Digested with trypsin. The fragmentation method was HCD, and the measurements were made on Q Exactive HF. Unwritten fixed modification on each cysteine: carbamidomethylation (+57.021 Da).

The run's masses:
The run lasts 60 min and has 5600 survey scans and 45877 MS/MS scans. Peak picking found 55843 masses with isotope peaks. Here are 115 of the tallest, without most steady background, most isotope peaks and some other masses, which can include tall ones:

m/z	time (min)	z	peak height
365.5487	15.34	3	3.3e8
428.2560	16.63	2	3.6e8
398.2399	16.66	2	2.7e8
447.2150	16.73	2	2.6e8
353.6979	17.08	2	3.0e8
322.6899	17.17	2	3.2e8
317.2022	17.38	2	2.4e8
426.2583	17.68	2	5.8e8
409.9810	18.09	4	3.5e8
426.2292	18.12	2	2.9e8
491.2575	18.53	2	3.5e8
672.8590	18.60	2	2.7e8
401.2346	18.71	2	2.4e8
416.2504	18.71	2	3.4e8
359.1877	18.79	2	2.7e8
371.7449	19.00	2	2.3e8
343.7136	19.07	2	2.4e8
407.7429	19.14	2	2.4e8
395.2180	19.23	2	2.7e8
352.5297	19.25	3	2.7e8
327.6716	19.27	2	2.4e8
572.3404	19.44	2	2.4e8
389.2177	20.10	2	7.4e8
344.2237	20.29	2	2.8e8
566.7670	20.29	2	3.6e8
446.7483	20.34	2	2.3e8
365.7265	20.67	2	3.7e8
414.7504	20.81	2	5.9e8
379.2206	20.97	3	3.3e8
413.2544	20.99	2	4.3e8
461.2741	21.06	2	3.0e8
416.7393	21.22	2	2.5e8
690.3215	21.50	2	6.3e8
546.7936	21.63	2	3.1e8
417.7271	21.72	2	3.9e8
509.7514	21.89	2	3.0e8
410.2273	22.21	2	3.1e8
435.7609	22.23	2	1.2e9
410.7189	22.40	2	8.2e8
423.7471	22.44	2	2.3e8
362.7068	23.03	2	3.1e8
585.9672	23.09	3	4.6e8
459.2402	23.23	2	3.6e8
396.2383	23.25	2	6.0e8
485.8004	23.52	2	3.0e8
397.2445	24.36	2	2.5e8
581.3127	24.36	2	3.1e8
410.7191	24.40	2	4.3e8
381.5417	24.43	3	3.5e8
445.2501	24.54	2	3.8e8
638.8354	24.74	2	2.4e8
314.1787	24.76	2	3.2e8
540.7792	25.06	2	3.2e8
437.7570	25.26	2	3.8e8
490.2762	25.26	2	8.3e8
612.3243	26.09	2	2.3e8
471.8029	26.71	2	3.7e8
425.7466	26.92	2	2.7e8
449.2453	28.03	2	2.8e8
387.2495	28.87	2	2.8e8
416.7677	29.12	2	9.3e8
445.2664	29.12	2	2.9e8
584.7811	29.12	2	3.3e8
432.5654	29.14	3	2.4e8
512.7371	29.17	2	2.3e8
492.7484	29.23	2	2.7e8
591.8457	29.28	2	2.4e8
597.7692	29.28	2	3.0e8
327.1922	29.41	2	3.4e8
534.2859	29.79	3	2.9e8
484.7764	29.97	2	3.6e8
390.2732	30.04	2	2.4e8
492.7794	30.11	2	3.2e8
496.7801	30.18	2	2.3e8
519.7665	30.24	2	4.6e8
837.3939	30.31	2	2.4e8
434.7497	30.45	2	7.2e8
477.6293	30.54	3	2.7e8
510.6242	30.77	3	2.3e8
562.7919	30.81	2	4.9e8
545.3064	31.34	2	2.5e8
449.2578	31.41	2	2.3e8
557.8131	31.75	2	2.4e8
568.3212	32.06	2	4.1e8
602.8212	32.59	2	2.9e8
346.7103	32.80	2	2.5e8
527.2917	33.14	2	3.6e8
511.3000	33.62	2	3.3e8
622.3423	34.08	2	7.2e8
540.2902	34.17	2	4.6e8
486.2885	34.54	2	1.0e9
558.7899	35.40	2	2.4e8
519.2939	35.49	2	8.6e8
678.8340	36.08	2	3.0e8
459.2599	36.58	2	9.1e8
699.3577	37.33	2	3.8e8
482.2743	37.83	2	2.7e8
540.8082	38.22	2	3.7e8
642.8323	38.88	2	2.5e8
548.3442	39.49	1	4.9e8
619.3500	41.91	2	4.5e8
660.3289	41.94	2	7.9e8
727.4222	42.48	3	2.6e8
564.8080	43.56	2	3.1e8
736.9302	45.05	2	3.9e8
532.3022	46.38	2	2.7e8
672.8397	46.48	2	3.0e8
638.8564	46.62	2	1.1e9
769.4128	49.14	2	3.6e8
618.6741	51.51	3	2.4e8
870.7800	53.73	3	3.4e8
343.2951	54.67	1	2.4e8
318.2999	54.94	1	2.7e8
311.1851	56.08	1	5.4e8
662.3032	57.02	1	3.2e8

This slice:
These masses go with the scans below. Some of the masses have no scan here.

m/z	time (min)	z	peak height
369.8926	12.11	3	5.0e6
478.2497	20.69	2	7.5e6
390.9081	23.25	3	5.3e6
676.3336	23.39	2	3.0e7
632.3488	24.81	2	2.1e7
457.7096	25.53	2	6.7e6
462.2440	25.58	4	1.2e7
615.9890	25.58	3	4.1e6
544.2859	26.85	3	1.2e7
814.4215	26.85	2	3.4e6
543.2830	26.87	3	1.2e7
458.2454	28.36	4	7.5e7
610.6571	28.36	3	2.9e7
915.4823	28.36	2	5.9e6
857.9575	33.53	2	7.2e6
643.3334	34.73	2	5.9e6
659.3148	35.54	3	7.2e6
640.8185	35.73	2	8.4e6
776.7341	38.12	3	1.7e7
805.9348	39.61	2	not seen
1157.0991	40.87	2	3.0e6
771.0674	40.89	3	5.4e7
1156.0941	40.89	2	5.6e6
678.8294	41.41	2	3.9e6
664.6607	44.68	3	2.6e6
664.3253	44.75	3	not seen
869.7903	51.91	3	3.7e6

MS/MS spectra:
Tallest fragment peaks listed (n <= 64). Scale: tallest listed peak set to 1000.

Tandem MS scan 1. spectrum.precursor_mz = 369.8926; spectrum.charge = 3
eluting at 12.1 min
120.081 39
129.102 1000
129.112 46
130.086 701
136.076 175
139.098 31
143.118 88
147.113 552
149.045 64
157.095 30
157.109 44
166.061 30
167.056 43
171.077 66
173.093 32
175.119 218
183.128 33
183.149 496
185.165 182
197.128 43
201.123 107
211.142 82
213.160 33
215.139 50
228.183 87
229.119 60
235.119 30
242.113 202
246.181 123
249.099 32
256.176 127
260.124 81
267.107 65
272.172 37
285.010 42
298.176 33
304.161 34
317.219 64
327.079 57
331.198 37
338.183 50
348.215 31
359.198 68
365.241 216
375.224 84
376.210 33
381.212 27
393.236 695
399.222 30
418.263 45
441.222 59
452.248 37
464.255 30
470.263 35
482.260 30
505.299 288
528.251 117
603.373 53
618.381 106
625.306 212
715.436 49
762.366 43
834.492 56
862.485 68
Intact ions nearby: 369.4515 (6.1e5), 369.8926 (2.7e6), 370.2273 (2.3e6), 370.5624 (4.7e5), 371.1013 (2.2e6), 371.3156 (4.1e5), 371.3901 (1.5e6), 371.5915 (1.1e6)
Assigned peaks: 120.081 b2-NH3++, 129.102 y1-H2O, 129.112 a1, 130.086 y1-NH3, 147.113 y1, 173.093 int(TA), 183.149 int(PI-CO), 201.123 y4-NH3++, 211.142 int(PI), 228.183 a2, 235.119 int(HP), 242.113 int(STA-H2O), 246.181 y2, 256.176 b2, 260.124 int(STA), 298.176 int(PIS), 317.219 y3, 365.241 a3, 375.224 b3-H2O, 376.210 b3-NH3, 393.236 b3, 399.222 int(PIST), 418.263 y4, 470.263 int(PISTA), 505.299 y5, 603.373 b5, 618.381 y6, 715.436 y7, 834.492 a8, 862.485 b8
Shortlist: {"RVHPISTAVK": "high"}

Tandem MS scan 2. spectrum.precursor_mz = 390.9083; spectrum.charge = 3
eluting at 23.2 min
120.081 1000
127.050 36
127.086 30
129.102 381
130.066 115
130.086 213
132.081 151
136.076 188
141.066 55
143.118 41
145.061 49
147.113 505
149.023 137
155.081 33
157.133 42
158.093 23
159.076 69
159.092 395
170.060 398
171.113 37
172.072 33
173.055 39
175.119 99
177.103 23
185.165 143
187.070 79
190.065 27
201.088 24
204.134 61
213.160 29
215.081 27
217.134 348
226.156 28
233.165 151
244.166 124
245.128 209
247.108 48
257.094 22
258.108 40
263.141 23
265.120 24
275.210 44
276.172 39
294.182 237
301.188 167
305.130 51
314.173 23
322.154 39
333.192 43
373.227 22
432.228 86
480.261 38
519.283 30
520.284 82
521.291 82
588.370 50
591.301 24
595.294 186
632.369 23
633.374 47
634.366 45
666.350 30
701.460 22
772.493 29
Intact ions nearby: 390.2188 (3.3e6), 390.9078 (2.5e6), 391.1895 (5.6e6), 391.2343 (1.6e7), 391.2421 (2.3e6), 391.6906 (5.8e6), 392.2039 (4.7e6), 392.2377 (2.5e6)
Assigned peaks: 129.102 y1-H2O, 130.086 y1-NH3, 147.113 y1, 185.165 a2, 213.160 b2, 275.210 y2, 588.370 y5, 701.460 y6, 772.493 y7
Shortlist: {"VLGEAIEAIKK": "medium"}

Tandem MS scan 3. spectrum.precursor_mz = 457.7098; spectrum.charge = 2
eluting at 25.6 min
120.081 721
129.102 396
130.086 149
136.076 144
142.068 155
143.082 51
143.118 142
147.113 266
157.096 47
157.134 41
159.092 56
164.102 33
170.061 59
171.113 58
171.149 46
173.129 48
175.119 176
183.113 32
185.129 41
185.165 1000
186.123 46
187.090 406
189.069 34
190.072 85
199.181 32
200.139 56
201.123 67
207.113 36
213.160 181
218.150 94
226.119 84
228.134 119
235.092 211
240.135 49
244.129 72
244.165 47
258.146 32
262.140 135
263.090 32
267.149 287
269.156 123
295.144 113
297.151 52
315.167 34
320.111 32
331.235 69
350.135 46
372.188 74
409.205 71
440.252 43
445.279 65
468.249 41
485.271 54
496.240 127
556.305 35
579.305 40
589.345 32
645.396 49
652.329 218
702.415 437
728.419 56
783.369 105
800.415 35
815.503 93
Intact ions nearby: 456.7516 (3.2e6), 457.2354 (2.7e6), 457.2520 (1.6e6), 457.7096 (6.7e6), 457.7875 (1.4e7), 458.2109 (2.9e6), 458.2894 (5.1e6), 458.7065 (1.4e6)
Assigned peaks: 120.081 F immonium, 129.102 y1-H2O, 130.086 y1-NH3, 147.113 y1, 235.092 a2, 244.129 y2-H2O, 262.140 y2, 263.090 b2, 320.111 b3, 350.135 int(SFD), 409.205 y3, 496.240 y4, 652.329 y6, 783.369 y7
Shortlist: {"MMGVSFDK": "high"}

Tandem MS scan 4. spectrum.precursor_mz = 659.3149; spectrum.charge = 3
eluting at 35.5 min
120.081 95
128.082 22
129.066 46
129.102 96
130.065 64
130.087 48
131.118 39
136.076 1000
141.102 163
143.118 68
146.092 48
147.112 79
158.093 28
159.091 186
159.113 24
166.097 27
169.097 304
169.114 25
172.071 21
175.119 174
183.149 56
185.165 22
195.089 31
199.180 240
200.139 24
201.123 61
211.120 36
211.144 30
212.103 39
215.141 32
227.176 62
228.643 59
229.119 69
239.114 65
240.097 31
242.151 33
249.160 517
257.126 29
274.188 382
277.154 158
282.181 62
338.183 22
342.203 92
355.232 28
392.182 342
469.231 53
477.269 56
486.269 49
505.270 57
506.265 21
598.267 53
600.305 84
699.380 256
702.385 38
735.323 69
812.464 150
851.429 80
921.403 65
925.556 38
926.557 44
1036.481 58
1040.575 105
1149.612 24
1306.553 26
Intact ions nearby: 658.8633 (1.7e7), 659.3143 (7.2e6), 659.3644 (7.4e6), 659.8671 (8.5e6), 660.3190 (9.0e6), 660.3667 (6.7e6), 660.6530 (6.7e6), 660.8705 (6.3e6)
Assigned peaks: 136.076 Y immonium, 158.093 y1-NH3, 159.091 W immonium, 175.119 y1, 199.180 a2, 227.176 b2, 338.183 y2, 355.232 b3, 469.231 y3, 598.267 y4, 735.323 y5, 921.403 y6, 1306.553 y10
Shortlist: {"LLQQWGNVDWHEMYR at M+1": "high"}

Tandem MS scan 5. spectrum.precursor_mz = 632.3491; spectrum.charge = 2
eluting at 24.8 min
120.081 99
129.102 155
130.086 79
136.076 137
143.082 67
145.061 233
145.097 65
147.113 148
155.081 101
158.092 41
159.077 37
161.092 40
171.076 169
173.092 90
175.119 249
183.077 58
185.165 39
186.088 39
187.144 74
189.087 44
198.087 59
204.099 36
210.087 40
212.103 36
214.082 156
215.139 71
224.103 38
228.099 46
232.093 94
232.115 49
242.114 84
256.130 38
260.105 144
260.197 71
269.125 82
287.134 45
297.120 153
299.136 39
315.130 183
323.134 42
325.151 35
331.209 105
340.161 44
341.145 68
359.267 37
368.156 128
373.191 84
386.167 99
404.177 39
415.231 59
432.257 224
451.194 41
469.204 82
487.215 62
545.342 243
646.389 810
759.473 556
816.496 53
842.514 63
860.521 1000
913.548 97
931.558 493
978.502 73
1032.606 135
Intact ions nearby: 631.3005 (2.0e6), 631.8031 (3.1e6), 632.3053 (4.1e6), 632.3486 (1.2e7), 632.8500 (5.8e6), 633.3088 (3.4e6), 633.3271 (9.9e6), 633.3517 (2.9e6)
Assigned peaks: 145.061 b2, 145.097 int(TA-CO), 155.081 int(TA-H2O), 158.092 y1-NH3, 159.077 int(TG), 161.092 int(ST-CO), 171.076 int(ST-H2O), 173.092 int(TA), 175.119 y1, 187.144 int(TL-CO), 189.087 int(ST), 204.099 a3, 214.082 b3-H2O, 215.139 int(TL), 232.093 b3, 315.130 b4-H2O, 331.209 y3, 386.167 b5-H2O, 404.177 b5, 415.231 y4-NH3, 432.257 y4, 487.215 b6-H2O, 545.342 y5, 646.389 y6, 759.473 y7, 842.514 y8-H2O, 860.521 y8, 913.548 y9-H2O, 931.558 y9, 1032.606 y10
Shortlist: {"SGSTATLTITGVR": "high"}

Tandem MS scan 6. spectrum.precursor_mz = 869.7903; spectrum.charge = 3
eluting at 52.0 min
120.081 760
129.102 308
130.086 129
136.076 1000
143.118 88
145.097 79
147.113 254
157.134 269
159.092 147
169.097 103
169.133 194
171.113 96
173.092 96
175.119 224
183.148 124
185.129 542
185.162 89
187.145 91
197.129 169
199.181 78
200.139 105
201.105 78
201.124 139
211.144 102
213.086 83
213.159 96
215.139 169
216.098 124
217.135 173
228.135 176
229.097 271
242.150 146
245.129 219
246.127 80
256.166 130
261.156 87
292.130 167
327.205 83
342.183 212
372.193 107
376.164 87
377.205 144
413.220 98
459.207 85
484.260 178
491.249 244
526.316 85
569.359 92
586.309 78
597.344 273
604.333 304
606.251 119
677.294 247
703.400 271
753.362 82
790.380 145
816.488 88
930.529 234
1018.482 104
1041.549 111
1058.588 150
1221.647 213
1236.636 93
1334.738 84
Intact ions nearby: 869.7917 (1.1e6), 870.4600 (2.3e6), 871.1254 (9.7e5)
Assigned peaks: 120.081 F immonium, 129.102 y1-H2O, 130.086 y1-NH3, 136.076 Y immonium, 147.113 y1, 157.134 a2, 169.097 int(AP), 183.148 int(IP-CO), 185.129 b2, 200.139 int(NL-CO), 211.144 int(IP), 213.159 int(LV), 216.098 int(NT), 217.135 int(PF-CO), 228.135 int(NL), 245.129 int(PF), 246.127 y4++, 256.166 b3, 292.130 int(YQ), 327.205 int(NLV), 342.183 int(PMI), 377.205 y3, 413.220 int(APMI), 484.260 b5, 491.249 y4, 586.309 int(PMIPF), 597.344 b6, 604.333 y5, 677.294 int(PFMTEA), 703.400 y6, 816.488 y7, 930.529 y8, 1041.549 y9-NH3, 1058.588 y9, 1221.647 y10, 1334.738 y11
Shortlist: {"LAAPMIPFMTEAIYQNLVLNTEK": "high"}

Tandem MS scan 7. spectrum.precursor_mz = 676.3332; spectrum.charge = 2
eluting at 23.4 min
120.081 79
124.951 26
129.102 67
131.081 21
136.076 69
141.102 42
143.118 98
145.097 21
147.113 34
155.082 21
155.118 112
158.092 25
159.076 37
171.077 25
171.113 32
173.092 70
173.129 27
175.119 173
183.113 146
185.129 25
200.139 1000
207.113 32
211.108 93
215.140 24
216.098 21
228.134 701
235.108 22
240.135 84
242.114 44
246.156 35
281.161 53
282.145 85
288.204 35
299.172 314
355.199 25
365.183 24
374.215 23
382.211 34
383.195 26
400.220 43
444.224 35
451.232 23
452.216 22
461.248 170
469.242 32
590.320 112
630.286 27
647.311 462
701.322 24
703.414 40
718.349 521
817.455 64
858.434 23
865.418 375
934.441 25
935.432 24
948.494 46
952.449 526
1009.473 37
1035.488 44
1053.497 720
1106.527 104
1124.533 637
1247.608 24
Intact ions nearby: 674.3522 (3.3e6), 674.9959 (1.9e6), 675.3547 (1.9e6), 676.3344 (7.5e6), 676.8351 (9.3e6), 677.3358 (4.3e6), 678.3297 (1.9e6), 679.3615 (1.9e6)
Assigned peaks: 120.081 F immonium, 145.097 int(AT-CO), 155.082 int(AT-H2O), 158.092 y1-NH3, 173.092 int(AT), 175.119 y1, 185.129 int(LA), 200.139 a2, 207.113 int(SF-CO), 211.108 b2-NH3, 216.098 int(SQ), 228.134 b2, 235.108 int(SF), 246.156 y2, 281.161 b3-H2O, 282.145 b3-NH3, 299.172 b3, 374.215 y3, 382.211 b4-H2O, 383.195 b4-NH3, 400.220 b4, 444.224 y4-NH3, 461.248 y4, 469.242 b5-H2O, 630.286 y6-NH3, 647.311 y6, 701.322 y7-NH3, 718.349 y7, 865.418 y8, 934.441 y9-H2O, 952.449 y9, 1035.488 y10-H2O, 1053.497 y10, 1124.533 y11
Shortlist: {"NLATSFAGESQAR": "high"}

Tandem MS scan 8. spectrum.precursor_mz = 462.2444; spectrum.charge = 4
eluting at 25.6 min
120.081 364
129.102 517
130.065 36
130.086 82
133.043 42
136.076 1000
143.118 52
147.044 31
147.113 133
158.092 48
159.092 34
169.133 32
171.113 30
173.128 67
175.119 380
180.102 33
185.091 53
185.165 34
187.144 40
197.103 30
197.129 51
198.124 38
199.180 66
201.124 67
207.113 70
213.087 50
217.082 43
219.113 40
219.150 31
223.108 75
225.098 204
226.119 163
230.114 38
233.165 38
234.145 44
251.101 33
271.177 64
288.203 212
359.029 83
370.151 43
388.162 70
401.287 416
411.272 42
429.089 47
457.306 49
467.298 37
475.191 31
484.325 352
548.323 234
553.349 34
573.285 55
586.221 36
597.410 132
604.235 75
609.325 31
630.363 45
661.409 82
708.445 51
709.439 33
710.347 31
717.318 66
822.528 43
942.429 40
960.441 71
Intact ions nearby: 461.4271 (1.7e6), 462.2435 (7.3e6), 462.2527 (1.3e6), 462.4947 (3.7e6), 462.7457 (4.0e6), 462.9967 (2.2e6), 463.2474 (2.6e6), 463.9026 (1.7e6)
Assigned peaks: 136.076 Y immonium, 158.092 y1-NH3, 175.119 y1, 185.091 int(DP-CO), 197.103 int(SH-CO), 198.124 int(PQ-CO), 213.087 int(DP), 217.082 int(SE), 223.108 a2, 225.098 int(SH), 226.119 int(PQ), 251.101 b2, 271.177 y2-NH3, 288.203 y2, 370.151 b3-H2O, 388.162 b3, 401.287 y3, 475.191 b4, 484.325 y4-CH4SO, 548.323 y4, 586.221 b5-H2O, 597.410 y5-CH4SO, 604.235 b5, 661.409 y5, 717.318 b6, 942.429 b8-H2O, 960.441 b8
Shortlist: {"YSHSELKDPQIM[+15.9949]LLR": "high"}

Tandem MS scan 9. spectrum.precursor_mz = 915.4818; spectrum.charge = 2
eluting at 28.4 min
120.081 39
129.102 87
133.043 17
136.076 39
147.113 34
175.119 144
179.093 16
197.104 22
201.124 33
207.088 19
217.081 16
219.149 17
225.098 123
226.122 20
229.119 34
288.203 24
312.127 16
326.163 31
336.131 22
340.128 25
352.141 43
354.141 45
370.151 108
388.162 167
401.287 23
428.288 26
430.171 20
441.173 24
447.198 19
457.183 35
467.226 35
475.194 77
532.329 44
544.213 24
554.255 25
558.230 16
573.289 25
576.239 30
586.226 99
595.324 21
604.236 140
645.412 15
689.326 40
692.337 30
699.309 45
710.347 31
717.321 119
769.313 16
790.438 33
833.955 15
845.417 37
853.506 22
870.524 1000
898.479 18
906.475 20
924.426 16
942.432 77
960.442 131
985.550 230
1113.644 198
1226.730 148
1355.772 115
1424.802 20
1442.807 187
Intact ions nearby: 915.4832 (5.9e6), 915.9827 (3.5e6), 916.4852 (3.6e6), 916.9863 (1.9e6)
Compared with scan 8, the neutral mass is about 16.00 Da lighter. Recurring here: scan 8's b3, b4, b5, b6, b8, y1, y2 and y3. Shifted by that mass: that scan's y4 to 532.329, y5 to 645.412.
Assigned peaks: 136.076 Y immonium, 175.119 y1, 197.104 int(SH-CO), 207.088 int(SH-H2O), 217.081 int(SE), 225.098 int(SH), 288.203 y2, 336.131 int(HSE-H2O), 354.141 int(HSE), 370.151 b3-H2O, 388.162 b3, 401.287 y3, 441.173 int(SHSE), 447.198 a4, 457.183 b4-H2O, 467.226 int(HSEL), 475.194 b4, 532.329 y4, 576.239 a5, 586.226 b5-H2O, 604.236 b5, 645.412 y5, 689.326 a6, 699.309 b6-H2O, 717.321 b6, 790.438 y13++, 833.955 y14++, 845.417 b7, 870.524 y7, 906.475 precursor-H2O++, 942.432 b8-H2O, 960.442 b8, 985.550 y8, 1113.644 y9, 1226.730 y10, 1355.772 y11, 1424.802 y12-H2O, 1442.807 y12
Shortlist: {"YSHSELKDPQIMLLR": "high"}

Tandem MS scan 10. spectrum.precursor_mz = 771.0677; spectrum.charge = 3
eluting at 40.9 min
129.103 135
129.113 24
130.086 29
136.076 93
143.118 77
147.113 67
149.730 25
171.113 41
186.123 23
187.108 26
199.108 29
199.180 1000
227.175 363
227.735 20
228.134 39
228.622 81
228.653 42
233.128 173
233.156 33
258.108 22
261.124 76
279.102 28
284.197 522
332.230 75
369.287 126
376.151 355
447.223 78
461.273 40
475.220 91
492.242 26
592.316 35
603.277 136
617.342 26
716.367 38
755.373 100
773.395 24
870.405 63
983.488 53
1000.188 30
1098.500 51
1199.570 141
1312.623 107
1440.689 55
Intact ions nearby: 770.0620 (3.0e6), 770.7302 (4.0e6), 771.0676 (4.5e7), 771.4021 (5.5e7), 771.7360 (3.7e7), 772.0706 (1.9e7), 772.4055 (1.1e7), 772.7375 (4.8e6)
Assigned peaks: 129.103 y1-H2O, 130.086 y1-NH3, 136.076 Y immonium, 143.118 int(IG-CO), 147.113 y1, 171.113 int(IG), 186.123 int(GK), 199.180 a2, 227.175 b2, 228.134 int(VQ), 233.128 int(PY-CO), 261.124 int(PY), 284.197 b3, 332.230 y3, 376.151 int(PYD), 461.273 y4, 475.220 int(PYDV), 492.242 y8++, 592.316 y5, 603.277 int(PYDVQ), 716.367 int(PYDVQI), 755.373 y6, 870.405 y7, 983.488 y8, 1098.500 y9, 1199.570 y10, 1312.623 y11, 1440.689 y12
Shortlist: {"LIGLPYDVQITDIDYMEGKK": "high"}

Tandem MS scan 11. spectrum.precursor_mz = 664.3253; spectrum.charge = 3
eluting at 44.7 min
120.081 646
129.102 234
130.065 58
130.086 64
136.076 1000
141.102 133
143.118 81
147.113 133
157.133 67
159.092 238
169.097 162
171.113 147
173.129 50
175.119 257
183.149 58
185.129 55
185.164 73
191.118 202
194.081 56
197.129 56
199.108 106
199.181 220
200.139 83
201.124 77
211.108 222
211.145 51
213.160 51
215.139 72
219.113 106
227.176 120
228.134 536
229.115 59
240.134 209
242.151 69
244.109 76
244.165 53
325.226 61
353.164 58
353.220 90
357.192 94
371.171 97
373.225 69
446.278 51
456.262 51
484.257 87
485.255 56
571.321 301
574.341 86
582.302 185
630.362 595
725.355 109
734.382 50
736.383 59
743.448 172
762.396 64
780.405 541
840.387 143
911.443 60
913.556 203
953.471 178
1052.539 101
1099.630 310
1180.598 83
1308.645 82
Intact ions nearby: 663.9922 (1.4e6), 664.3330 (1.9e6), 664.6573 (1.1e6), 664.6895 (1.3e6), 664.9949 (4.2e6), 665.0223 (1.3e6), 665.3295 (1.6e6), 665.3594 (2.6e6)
Assigned peaks: 120.081 F immonium, 136.076 Y immonium, 175.119 y1, 242.151 b2, 485.255 y3, 582.302 y4, 762.396 y6-H2O, 780.405 y6, 911.443 y7
Shortlist: {"QLMNSIVEYMPTPYFR at M+2": "medium"}

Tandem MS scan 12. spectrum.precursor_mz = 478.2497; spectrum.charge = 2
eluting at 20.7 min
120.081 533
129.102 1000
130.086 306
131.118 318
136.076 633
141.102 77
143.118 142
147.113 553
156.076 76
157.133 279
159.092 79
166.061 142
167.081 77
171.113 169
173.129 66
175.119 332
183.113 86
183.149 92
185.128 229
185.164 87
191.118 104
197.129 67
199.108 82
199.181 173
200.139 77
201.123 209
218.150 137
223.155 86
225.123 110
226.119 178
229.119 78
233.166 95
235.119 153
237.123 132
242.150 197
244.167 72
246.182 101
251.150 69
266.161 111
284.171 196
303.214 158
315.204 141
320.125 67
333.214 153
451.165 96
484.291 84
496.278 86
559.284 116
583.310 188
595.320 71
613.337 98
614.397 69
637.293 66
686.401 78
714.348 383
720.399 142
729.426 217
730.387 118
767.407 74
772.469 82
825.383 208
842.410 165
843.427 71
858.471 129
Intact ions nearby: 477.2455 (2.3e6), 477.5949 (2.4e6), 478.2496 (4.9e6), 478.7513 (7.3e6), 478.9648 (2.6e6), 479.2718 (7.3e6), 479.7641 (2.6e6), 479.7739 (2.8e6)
Assigned peaks: 129.102 y1-H2O, 130.086 y1-NH3, 136.076 Y immonium, 147.113 y1, 225.123 b2-NH3, 242.150 b2, 246.182 y2, 315.204 y3-H2O, 333.214 y3, 496.278 y4, 583.310 y5, 714.348 y6, 825.383 y7-NH3, 842.410 y7
Shortlist: {"IQMSYSVK": "high"}

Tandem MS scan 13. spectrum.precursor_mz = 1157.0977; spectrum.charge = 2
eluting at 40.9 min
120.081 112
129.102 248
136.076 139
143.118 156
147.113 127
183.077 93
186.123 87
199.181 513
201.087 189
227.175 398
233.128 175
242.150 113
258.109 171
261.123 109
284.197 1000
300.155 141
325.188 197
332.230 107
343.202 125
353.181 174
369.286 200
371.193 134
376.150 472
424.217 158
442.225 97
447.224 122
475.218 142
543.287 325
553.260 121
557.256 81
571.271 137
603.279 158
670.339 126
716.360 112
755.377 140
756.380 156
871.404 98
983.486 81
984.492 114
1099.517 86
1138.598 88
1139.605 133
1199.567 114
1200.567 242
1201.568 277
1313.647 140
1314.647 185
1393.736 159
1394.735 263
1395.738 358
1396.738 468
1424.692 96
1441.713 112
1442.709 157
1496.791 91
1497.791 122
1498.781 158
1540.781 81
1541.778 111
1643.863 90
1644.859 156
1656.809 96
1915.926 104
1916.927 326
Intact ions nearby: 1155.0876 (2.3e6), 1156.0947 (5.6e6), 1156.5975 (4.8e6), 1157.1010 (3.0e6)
Assigned peaks: 129.102 y1-H2O, 136.076 Y immonium, 147.113 y1, 199.181 a2, 227.175 b2, 284.197 b3, 332.230 y3, 376.150 int(PYD), 475.218 int(PYDV), 755.377 y6, 756.380 y6 isotope, 983.486 y8, 984.492 y8 isotope, 1199.567 y10, 1200.567 y10 isotope, 1201.568 y10 2nd isotope, 1441.713 y12, 1442.709 y12 isotope, 1540.781 y13, 1541.778 y13 isotope, 1915.926 y16, 1916.927 y16 isotope
Shortlist: {"LIGLPYDVQ[+0.9840]ITDIDYMEGKK at M+1": "medium", "LIGLPYDVQITDIDYMEGKK at M+2": "very low"}
Either deamidation, or the instrument picked a heavier isotope.

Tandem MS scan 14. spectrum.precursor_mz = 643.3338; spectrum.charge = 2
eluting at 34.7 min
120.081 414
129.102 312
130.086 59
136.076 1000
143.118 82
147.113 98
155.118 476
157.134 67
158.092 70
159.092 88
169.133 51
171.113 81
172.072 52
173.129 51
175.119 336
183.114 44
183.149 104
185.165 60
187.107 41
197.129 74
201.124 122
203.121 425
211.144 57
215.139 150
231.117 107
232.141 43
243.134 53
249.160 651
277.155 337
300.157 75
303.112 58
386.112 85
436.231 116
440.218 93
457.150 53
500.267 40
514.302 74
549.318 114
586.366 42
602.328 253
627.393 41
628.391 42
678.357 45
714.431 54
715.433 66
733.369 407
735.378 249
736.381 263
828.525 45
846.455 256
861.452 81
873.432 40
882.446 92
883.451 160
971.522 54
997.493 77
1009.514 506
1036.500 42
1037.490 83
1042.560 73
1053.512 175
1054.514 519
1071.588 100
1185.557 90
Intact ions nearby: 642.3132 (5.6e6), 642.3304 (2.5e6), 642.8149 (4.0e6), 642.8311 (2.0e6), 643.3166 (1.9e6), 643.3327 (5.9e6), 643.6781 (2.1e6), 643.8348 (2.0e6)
Assigned peaks: 136.076 Y immonium, 158.092 y1-NH3, 175.119 y1, 249.160 a2, 277.155 b2, 440.218 b3, 602.328 y5, 733.369 y6, 846.455 y7, 1009.514 y8
Shortlist: {"YIYLMGIQER": "high"}

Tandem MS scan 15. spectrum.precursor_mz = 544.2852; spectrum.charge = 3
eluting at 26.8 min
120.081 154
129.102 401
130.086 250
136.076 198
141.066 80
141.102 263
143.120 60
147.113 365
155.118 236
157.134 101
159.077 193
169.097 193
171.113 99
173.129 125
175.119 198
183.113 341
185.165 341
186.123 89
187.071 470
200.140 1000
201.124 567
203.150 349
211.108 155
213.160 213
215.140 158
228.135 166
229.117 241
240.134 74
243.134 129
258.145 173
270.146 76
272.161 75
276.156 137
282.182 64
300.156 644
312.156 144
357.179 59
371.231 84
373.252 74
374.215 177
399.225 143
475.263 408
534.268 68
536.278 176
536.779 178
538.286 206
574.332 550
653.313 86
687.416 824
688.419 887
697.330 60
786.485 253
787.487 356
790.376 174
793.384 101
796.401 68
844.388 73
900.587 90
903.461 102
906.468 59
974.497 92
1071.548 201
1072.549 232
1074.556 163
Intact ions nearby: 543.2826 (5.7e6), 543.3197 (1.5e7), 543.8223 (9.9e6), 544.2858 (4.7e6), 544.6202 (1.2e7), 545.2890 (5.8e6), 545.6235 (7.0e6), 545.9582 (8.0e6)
Assigned peaks: 129.102 y1-H2O, 130.086 y1-NH3, 136.076 Y immonium, 147.113 y1, 200.140 a2, 211.108 b2-NH3, 228.135 b2, 258.145 y2-H2O, 270.146 int(TPA), 276.156 y2, 282.182 int(PAL), 357.179 b3, 534.268 int(PALHD), 536.278 y9++, 536.779 b10-H2O++, 538.286 y4, 653.313 y5, 697.330 int(PALHDY), 790.376 y6, 903.461 y7, 974.497 y8, 1071.548 y9, 1072.549 b10-H2O
Shortlist: {"NIEVTPALHDYVEK at M+3": "high"}

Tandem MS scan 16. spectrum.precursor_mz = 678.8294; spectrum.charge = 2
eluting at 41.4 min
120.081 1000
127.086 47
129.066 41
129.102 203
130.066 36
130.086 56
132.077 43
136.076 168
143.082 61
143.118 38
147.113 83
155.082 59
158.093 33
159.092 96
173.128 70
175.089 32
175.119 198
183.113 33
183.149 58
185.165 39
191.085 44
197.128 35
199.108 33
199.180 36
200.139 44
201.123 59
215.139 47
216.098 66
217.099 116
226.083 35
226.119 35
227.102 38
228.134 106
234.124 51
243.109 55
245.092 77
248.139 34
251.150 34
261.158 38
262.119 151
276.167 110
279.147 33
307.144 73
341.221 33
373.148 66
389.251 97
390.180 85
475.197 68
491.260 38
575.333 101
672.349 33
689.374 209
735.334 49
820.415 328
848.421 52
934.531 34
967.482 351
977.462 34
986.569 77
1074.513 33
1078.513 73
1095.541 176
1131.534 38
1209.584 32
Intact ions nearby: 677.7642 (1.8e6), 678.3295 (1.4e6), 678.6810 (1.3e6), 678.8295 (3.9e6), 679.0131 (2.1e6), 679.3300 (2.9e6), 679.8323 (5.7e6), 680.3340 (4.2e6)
Assigned peaks: 120.081 F immonium, 158.093 y1-NH3, 159.092 W immonium, 175.119 y1, 197.128 int(LT-H2O), 215.139 int(LT), 234.124 a2, 243.109 int(NQ), 245.092 b2-NH3, 262.119 b2, 276.167 y2, 373.148 b3-NH3, 389.251 y3, 390.180 b3, 575.333 y4, 672.349 y5-NH3, 689.374 y5, 820.415 y6, 967.482 y7, 1078.513 y8-NH3, 1095.541 y8, 1209.584 y9
Shortlist: {"FNQFMNWLTR": "high"}

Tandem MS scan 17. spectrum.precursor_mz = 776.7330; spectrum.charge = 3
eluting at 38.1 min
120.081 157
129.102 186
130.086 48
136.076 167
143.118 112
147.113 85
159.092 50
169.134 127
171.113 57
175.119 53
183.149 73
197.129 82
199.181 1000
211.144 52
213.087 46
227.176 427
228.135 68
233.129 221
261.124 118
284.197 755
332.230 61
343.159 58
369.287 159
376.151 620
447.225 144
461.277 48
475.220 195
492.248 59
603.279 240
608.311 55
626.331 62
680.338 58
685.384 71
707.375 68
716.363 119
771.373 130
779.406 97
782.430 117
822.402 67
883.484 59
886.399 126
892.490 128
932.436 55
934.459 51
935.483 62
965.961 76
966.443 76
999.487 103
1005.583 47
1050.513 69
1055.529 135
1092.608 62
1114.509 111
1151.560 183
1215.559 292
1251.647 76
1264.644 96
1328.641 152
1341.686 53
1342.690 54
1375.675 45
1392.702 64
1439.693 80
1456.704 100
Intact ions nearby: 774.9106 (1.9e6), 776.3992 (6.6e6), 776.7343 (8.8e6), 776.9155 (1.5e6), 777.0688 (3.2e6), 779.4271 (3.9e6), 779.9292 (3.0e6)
Assigned peaks: 129.102 y1-H2O, 130.086 y1-NH3, 136.076 Y immonium, 143.118 int(IG-CO), 147.113 y1, 171.113 int(IG), 183.149 int(LP-CO), 199.181 a2, 211.144 int(LP), 227.176 b2, 228.135 int(VQ), 233.129 int(PY-CO), 261.124 int(PY), 284.197 b3, 332.230 y3, 376.151 int(PYD), 461.277 y4, 475.220 int(PYDV), 603.279 int(PYDVQ), 608.311 y5, 707.375 y6-CH4SO, 716.363 int(PYDVQI), 771.373 y6, 822.402 y7-CH4SO, 886.399 y7, 935.483 y8-CH4SO, 965.961 y16++, 999.487 y8, 1050.513 y9-CH4SO, 1114.509 y9, 1151.560 y10-CH4SO, 1215.559 y10, 1264.644 y11-CH4SO, 1328.641 y11, 1392.702 y12-CH4SO, 1456.704 y12
Shortlist: {"LIGLPYDVQITDIDYM[+15.9949]EGKK at M+1": "high"}

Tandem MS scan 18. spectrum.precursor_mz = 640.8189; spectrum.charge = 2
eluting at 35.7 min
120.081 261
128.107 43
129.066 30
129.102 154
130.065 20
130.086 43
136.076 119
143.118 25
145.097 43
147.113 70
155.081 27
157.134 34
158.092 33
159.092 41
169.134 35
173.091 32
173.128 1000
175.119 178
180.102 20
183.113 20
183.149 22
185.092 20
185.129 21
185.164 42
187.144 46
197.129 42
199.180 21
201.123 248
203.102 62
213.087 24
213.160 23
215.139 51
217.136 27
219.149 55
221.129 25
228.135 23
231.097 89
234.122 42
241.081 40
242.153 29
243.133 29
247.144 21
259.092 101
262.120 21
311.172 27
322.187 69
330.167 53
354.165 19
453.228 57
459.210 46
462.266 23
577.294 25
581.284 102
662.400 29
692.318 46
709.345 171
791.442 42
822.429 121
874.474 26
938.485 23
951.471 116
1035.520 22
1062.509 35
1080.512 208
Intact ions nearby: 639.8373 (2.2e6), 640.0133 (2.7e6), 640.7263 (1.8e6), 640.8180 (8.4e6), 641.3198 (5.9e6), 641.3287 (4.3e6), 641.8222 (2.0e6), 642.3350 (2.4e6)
Assigned peaks: 120.081 F immonium, 158.092 y1-NH3, 173.128 a2, 175.119 y1, 183.113 b2-H2O, 201.123 b2, 215.139 int(IE-CO), 231.097 int(EE-CO), 241.081 int(EE-H2O), 243.133 int(IE), 259.092 int(EE), 322.187 y2, 330.167 b3, 453.228 y3, 459.210 b4, 581.284 y4, 692.318 y5-NH3, 709.345 y5, 822.429 y6, 951.471 y7, 1062.509 y8-H2O, 1080.512 y8
Shortlist: {"SIEEIQQMFR": "high"}

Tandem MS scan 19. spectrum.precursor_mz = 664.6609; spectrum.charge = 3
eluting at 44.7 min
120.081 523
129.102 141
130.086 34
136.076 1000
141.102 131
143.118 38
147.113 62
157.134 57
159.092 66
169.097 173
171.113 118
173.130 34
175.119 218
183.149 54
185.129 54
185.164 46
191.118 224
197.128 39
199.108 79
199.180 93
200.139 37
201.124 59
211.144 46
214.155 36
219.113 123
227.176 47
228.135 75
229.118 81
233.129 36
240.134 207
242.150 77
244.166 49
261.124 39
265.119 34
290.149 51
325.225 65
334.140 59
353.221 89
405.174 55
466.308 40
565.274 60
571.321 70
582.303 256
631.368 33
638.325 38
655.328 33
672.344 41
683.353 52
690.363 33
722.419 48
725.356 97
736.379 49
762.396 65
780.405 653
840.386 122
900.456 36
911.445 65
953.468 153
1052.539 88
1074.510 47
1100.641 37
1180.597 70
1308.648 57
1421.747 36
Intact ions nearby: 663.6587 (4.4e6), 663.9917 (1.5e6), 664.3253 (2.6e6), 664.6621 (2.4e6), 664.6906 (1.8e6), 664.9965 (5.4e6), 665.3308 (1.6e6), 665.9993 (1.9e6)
Assigned peaks: 120.081 F immonium, 136.076 Y immonium, 171.113 int(PT-CO), 173.130 int(SI-CO), 175.119 y1, 199.108 int(PT), 201.124 int(SI), 214.155 a2, 229.118 int(VE), 233.129 int(PY-CO), 242.150 b2, 261.124 int(PY), 565.274 y4-NH3, 582.303 y4, 683.353 y5, 762.396 y6-H2O, 780.405 y6, 911.445 y7, 1074.510 y8
Shortlist: {"QLMNSIVEYMPTPYFR at M+3": "fairly high"}

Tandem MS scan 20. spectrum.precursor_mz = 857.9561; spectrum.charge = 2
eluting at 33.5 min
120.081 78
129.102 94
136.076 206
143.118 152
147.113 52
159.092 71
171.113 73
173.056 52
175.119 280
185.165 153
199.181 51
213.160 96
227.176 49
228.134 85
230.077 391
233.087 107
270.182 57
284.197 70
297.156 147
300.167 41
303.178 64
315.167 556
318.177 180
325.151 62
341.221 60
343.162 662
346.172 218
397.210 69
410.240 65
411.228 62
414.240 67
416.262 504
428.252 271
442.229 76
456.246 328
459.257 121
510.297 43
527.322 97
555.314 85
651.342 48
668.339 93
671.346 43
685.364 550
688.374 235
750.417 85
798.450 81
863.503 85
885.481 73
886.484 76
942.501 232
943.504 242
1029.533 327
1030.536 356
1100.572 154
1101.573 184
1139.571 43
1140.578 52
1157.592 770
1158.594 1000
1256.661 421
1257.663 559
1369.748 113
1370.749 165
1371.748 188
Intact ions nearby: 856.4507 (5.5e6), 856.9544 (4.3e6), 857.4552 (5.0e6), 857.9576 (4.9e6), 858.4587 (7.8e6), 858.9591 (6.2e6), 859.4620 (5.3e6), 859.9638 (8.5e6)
Assigned peaks: -
Shortlist: unassigned

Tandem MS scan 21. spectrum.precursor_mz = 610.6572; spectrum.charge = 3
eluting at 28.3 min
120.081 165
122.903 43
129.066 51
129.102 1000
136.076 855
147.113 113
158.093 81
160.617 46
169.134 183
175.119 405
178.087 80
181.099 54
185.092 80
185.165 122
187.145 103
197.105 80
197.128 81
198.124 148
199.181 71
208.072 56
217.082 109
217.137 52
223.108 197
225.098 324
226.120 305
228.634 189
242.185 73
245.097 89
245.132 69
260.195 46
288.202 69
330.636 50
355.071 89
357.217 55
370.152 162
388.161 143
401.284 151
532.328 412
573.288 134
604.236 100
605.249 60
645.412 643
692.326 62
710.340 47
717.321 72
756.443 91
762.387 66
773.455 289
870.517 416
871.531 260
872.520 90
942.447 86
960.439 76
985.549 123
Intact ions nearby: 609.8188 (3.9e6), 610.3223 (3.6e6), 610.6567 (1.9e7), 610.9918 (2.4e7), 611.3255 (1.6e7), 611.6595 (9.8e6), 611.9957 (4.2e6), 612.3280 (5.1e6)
Same neutral mass as scan 9, at another charge and at about the same time. The peaks in common include scan 9's b8, y1, y2, y3, y4, y5, y7 and y8.
Assigned peaks: 136.076 Y immonium, 158.093 y1-NH3, 175.119 y1, 197.105 int(SH-CO), 198.124 int(PQ-CO), 217.082 int(SE), 217.137 int(IM-CO), 223.108 a2, 225.098 int(SH), 226.120 int(PQ), 242.185 int(LK), 245.132 int(IM), 288.202 y2, 370.152 b3-H2O, 388.161 b3, 401.284 y3, 532.328 y4, 604.236 b5, 645.412 y5, 717.321 b6, 756.443 y6-NH3, 870.517 y7, 960.439 b8, 985.549 y8
Shortlist: {"YSHSELKDPQIMLLR": "high"}

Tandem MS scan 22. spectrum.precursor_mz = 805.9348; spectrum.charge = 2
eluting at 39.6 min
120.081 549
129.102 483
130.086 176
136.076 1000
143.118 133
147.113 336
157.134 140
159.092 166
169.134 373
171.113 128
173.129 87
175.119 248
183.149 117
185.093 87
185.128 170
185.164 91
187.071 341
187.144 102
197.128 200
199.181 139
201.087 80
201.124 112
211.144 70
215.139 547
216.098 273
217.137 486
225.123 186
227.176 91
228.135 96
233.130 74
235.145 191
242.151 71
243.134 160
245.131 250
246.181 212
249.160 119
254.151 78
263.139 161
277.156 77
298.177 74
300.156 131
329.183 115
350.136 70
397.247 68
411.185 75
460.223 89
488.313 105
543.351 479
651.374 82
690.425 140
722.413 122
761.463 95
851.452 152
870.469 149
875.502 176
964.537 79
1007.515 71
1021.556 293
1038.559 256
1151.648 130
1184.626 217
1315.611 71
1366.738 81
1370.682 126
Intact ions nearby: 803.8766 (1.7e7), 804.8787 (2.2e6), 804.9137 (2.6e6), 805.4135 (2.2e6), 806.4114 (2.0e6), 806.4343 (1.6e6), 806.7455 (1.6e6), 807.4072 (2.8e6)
Assigned peaks: 120.081 F immonium, 129.102 y1-H2O, 130.086 y1-NH3, 136.076 Y immonium, 147.113 y1, 217.137 a2, 245.131 b2, 246.181 y2, 298.177 int(PSI), 329.183 int(SQL), 397.247 int(PSIV), 460.223 b4, 543.351 y5, 690.425 y6, 761.463 y7, 875.502 y8, 1038.559 y9, 1151.648 y10, 1366.738 y12
Shortlist: {"IMSQLYNAFPSIVK": "high"}
Probable co-eluting peptide: ELGEYGLEAYLEVK (2+, m/z 806.91): 243.134 b2, 300.156 b3, 651.374 y5, 722.413 y6, 851.452 y7, 964.537 y8, 1021.556 y9, 1184.626 y10, 1370.682 y12

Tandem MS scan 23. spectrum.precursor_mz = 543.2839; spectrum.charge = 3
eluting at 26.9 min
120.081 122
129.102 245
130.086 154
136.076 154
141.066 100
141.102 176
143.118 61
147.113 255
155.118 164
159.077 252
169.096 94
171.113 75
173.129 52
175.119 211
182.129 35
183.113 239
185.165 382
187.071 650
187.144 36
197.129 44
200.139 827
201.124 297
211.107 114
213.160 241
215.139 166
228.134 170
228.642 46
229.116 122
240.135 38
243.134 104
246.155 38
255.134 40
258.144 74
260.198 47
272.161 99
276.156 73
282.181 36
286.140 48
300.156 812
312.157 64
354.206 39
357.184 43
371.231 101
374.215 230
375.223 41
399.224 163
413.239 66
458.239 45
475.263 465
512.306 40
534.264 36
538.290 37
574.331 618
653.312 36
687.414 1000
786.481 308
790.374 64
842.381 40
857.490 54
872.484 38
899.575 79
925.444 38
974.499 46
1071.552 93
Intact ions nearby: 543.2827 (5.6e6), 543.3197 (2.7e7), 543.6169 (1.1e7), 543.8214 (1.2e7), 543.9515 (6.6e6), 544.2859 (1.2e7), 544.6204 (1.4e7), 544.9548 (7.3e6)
Assigned peaks: 129.102 y1-H2O, 130.086 y1-NH3, 136.076 Y immonium, 147.113 y1, 200.139 a2, 211.107 b2-NH3, 228.134 b2, 258.144 y2-H2O, 276.156 y2, 282.181 int(PAL), 375.223 y3, 534.264 int(PALHD), 538.290 y4, 653.312 y5, 790.374 y6, 974.499 y8, 1071.552 y9
Shortlist: {"NIEVTPALHDYVEK": "high"}
Probable co-eluting peptide: GELVLVTGAAR (2+, m/z 543.32): 175.119 y1, 187.071 b2, 246.155 y2, 300.156 b3, 374.215 y4, 399.224 b4, 475.263 y5, 512.306 b5, 574.331 y6, 687.414 y7, 786.481 y8

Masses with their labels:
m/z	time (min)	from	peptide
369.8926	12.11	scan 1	RVHPISTAVK
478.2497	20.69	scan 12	IQMSYSVK
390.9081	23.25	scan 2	VLGEAIEAIKK (uncertain)
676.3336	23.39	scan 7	NLATSFAGESQAR
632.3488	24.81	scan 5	SGSTATLTITGVR
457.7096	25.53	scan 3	MMGVSFDK
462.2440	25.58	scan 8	YSHSELKDPQIM[+15.9949]LLR
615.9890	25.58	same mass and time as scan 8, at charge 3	YSHSELKDPQIM[+15.9949]LLR
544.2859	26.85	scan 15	NIEVTPALHDYVEK at M+3
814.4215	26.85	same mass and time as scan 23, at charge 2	NIEVTPALHDYVEK
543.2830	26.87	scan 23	NIEVTPALHDYVEK
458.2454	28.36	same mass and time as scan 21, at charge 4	YSHSELKDPQIMLLR
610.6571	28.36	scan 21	YSHSELKDPQIMLLR
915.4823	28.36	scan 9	YSHSELKDPQIMLLR
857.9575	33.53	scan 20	no label
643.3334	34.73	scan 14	YIYLMGIQER
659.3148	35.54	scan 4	LLQQWGNVDWHEMYR at M+1
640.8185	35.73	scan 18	SIEEIQQMFR
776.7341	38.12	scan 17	LIGLPYDVQITDIDYM[+15.9949]EGKK at M+1
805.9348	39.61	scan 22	IMSQLYNAFPSIVK
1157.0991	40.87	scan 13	LIGLPYDVQ[+0.9840]ITDIDYMEGKK at M+1 (uncertain)
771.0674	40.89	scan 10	LIGLPYDVQITDIDYMEGKK
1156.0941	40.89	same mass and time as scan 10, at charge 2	LIGLPYDVQITDIDYMEGKK
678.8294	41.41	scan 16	FNQFMNWLTR
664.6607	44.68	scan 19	QLMNSIVEYMPTPYFR at M+3
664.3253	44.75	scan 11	QLMNSIVEYMPTPYFR at M+2 (uncertain)
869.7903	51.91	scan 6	LAAPMIPFMTEAIYQNLVLNTEK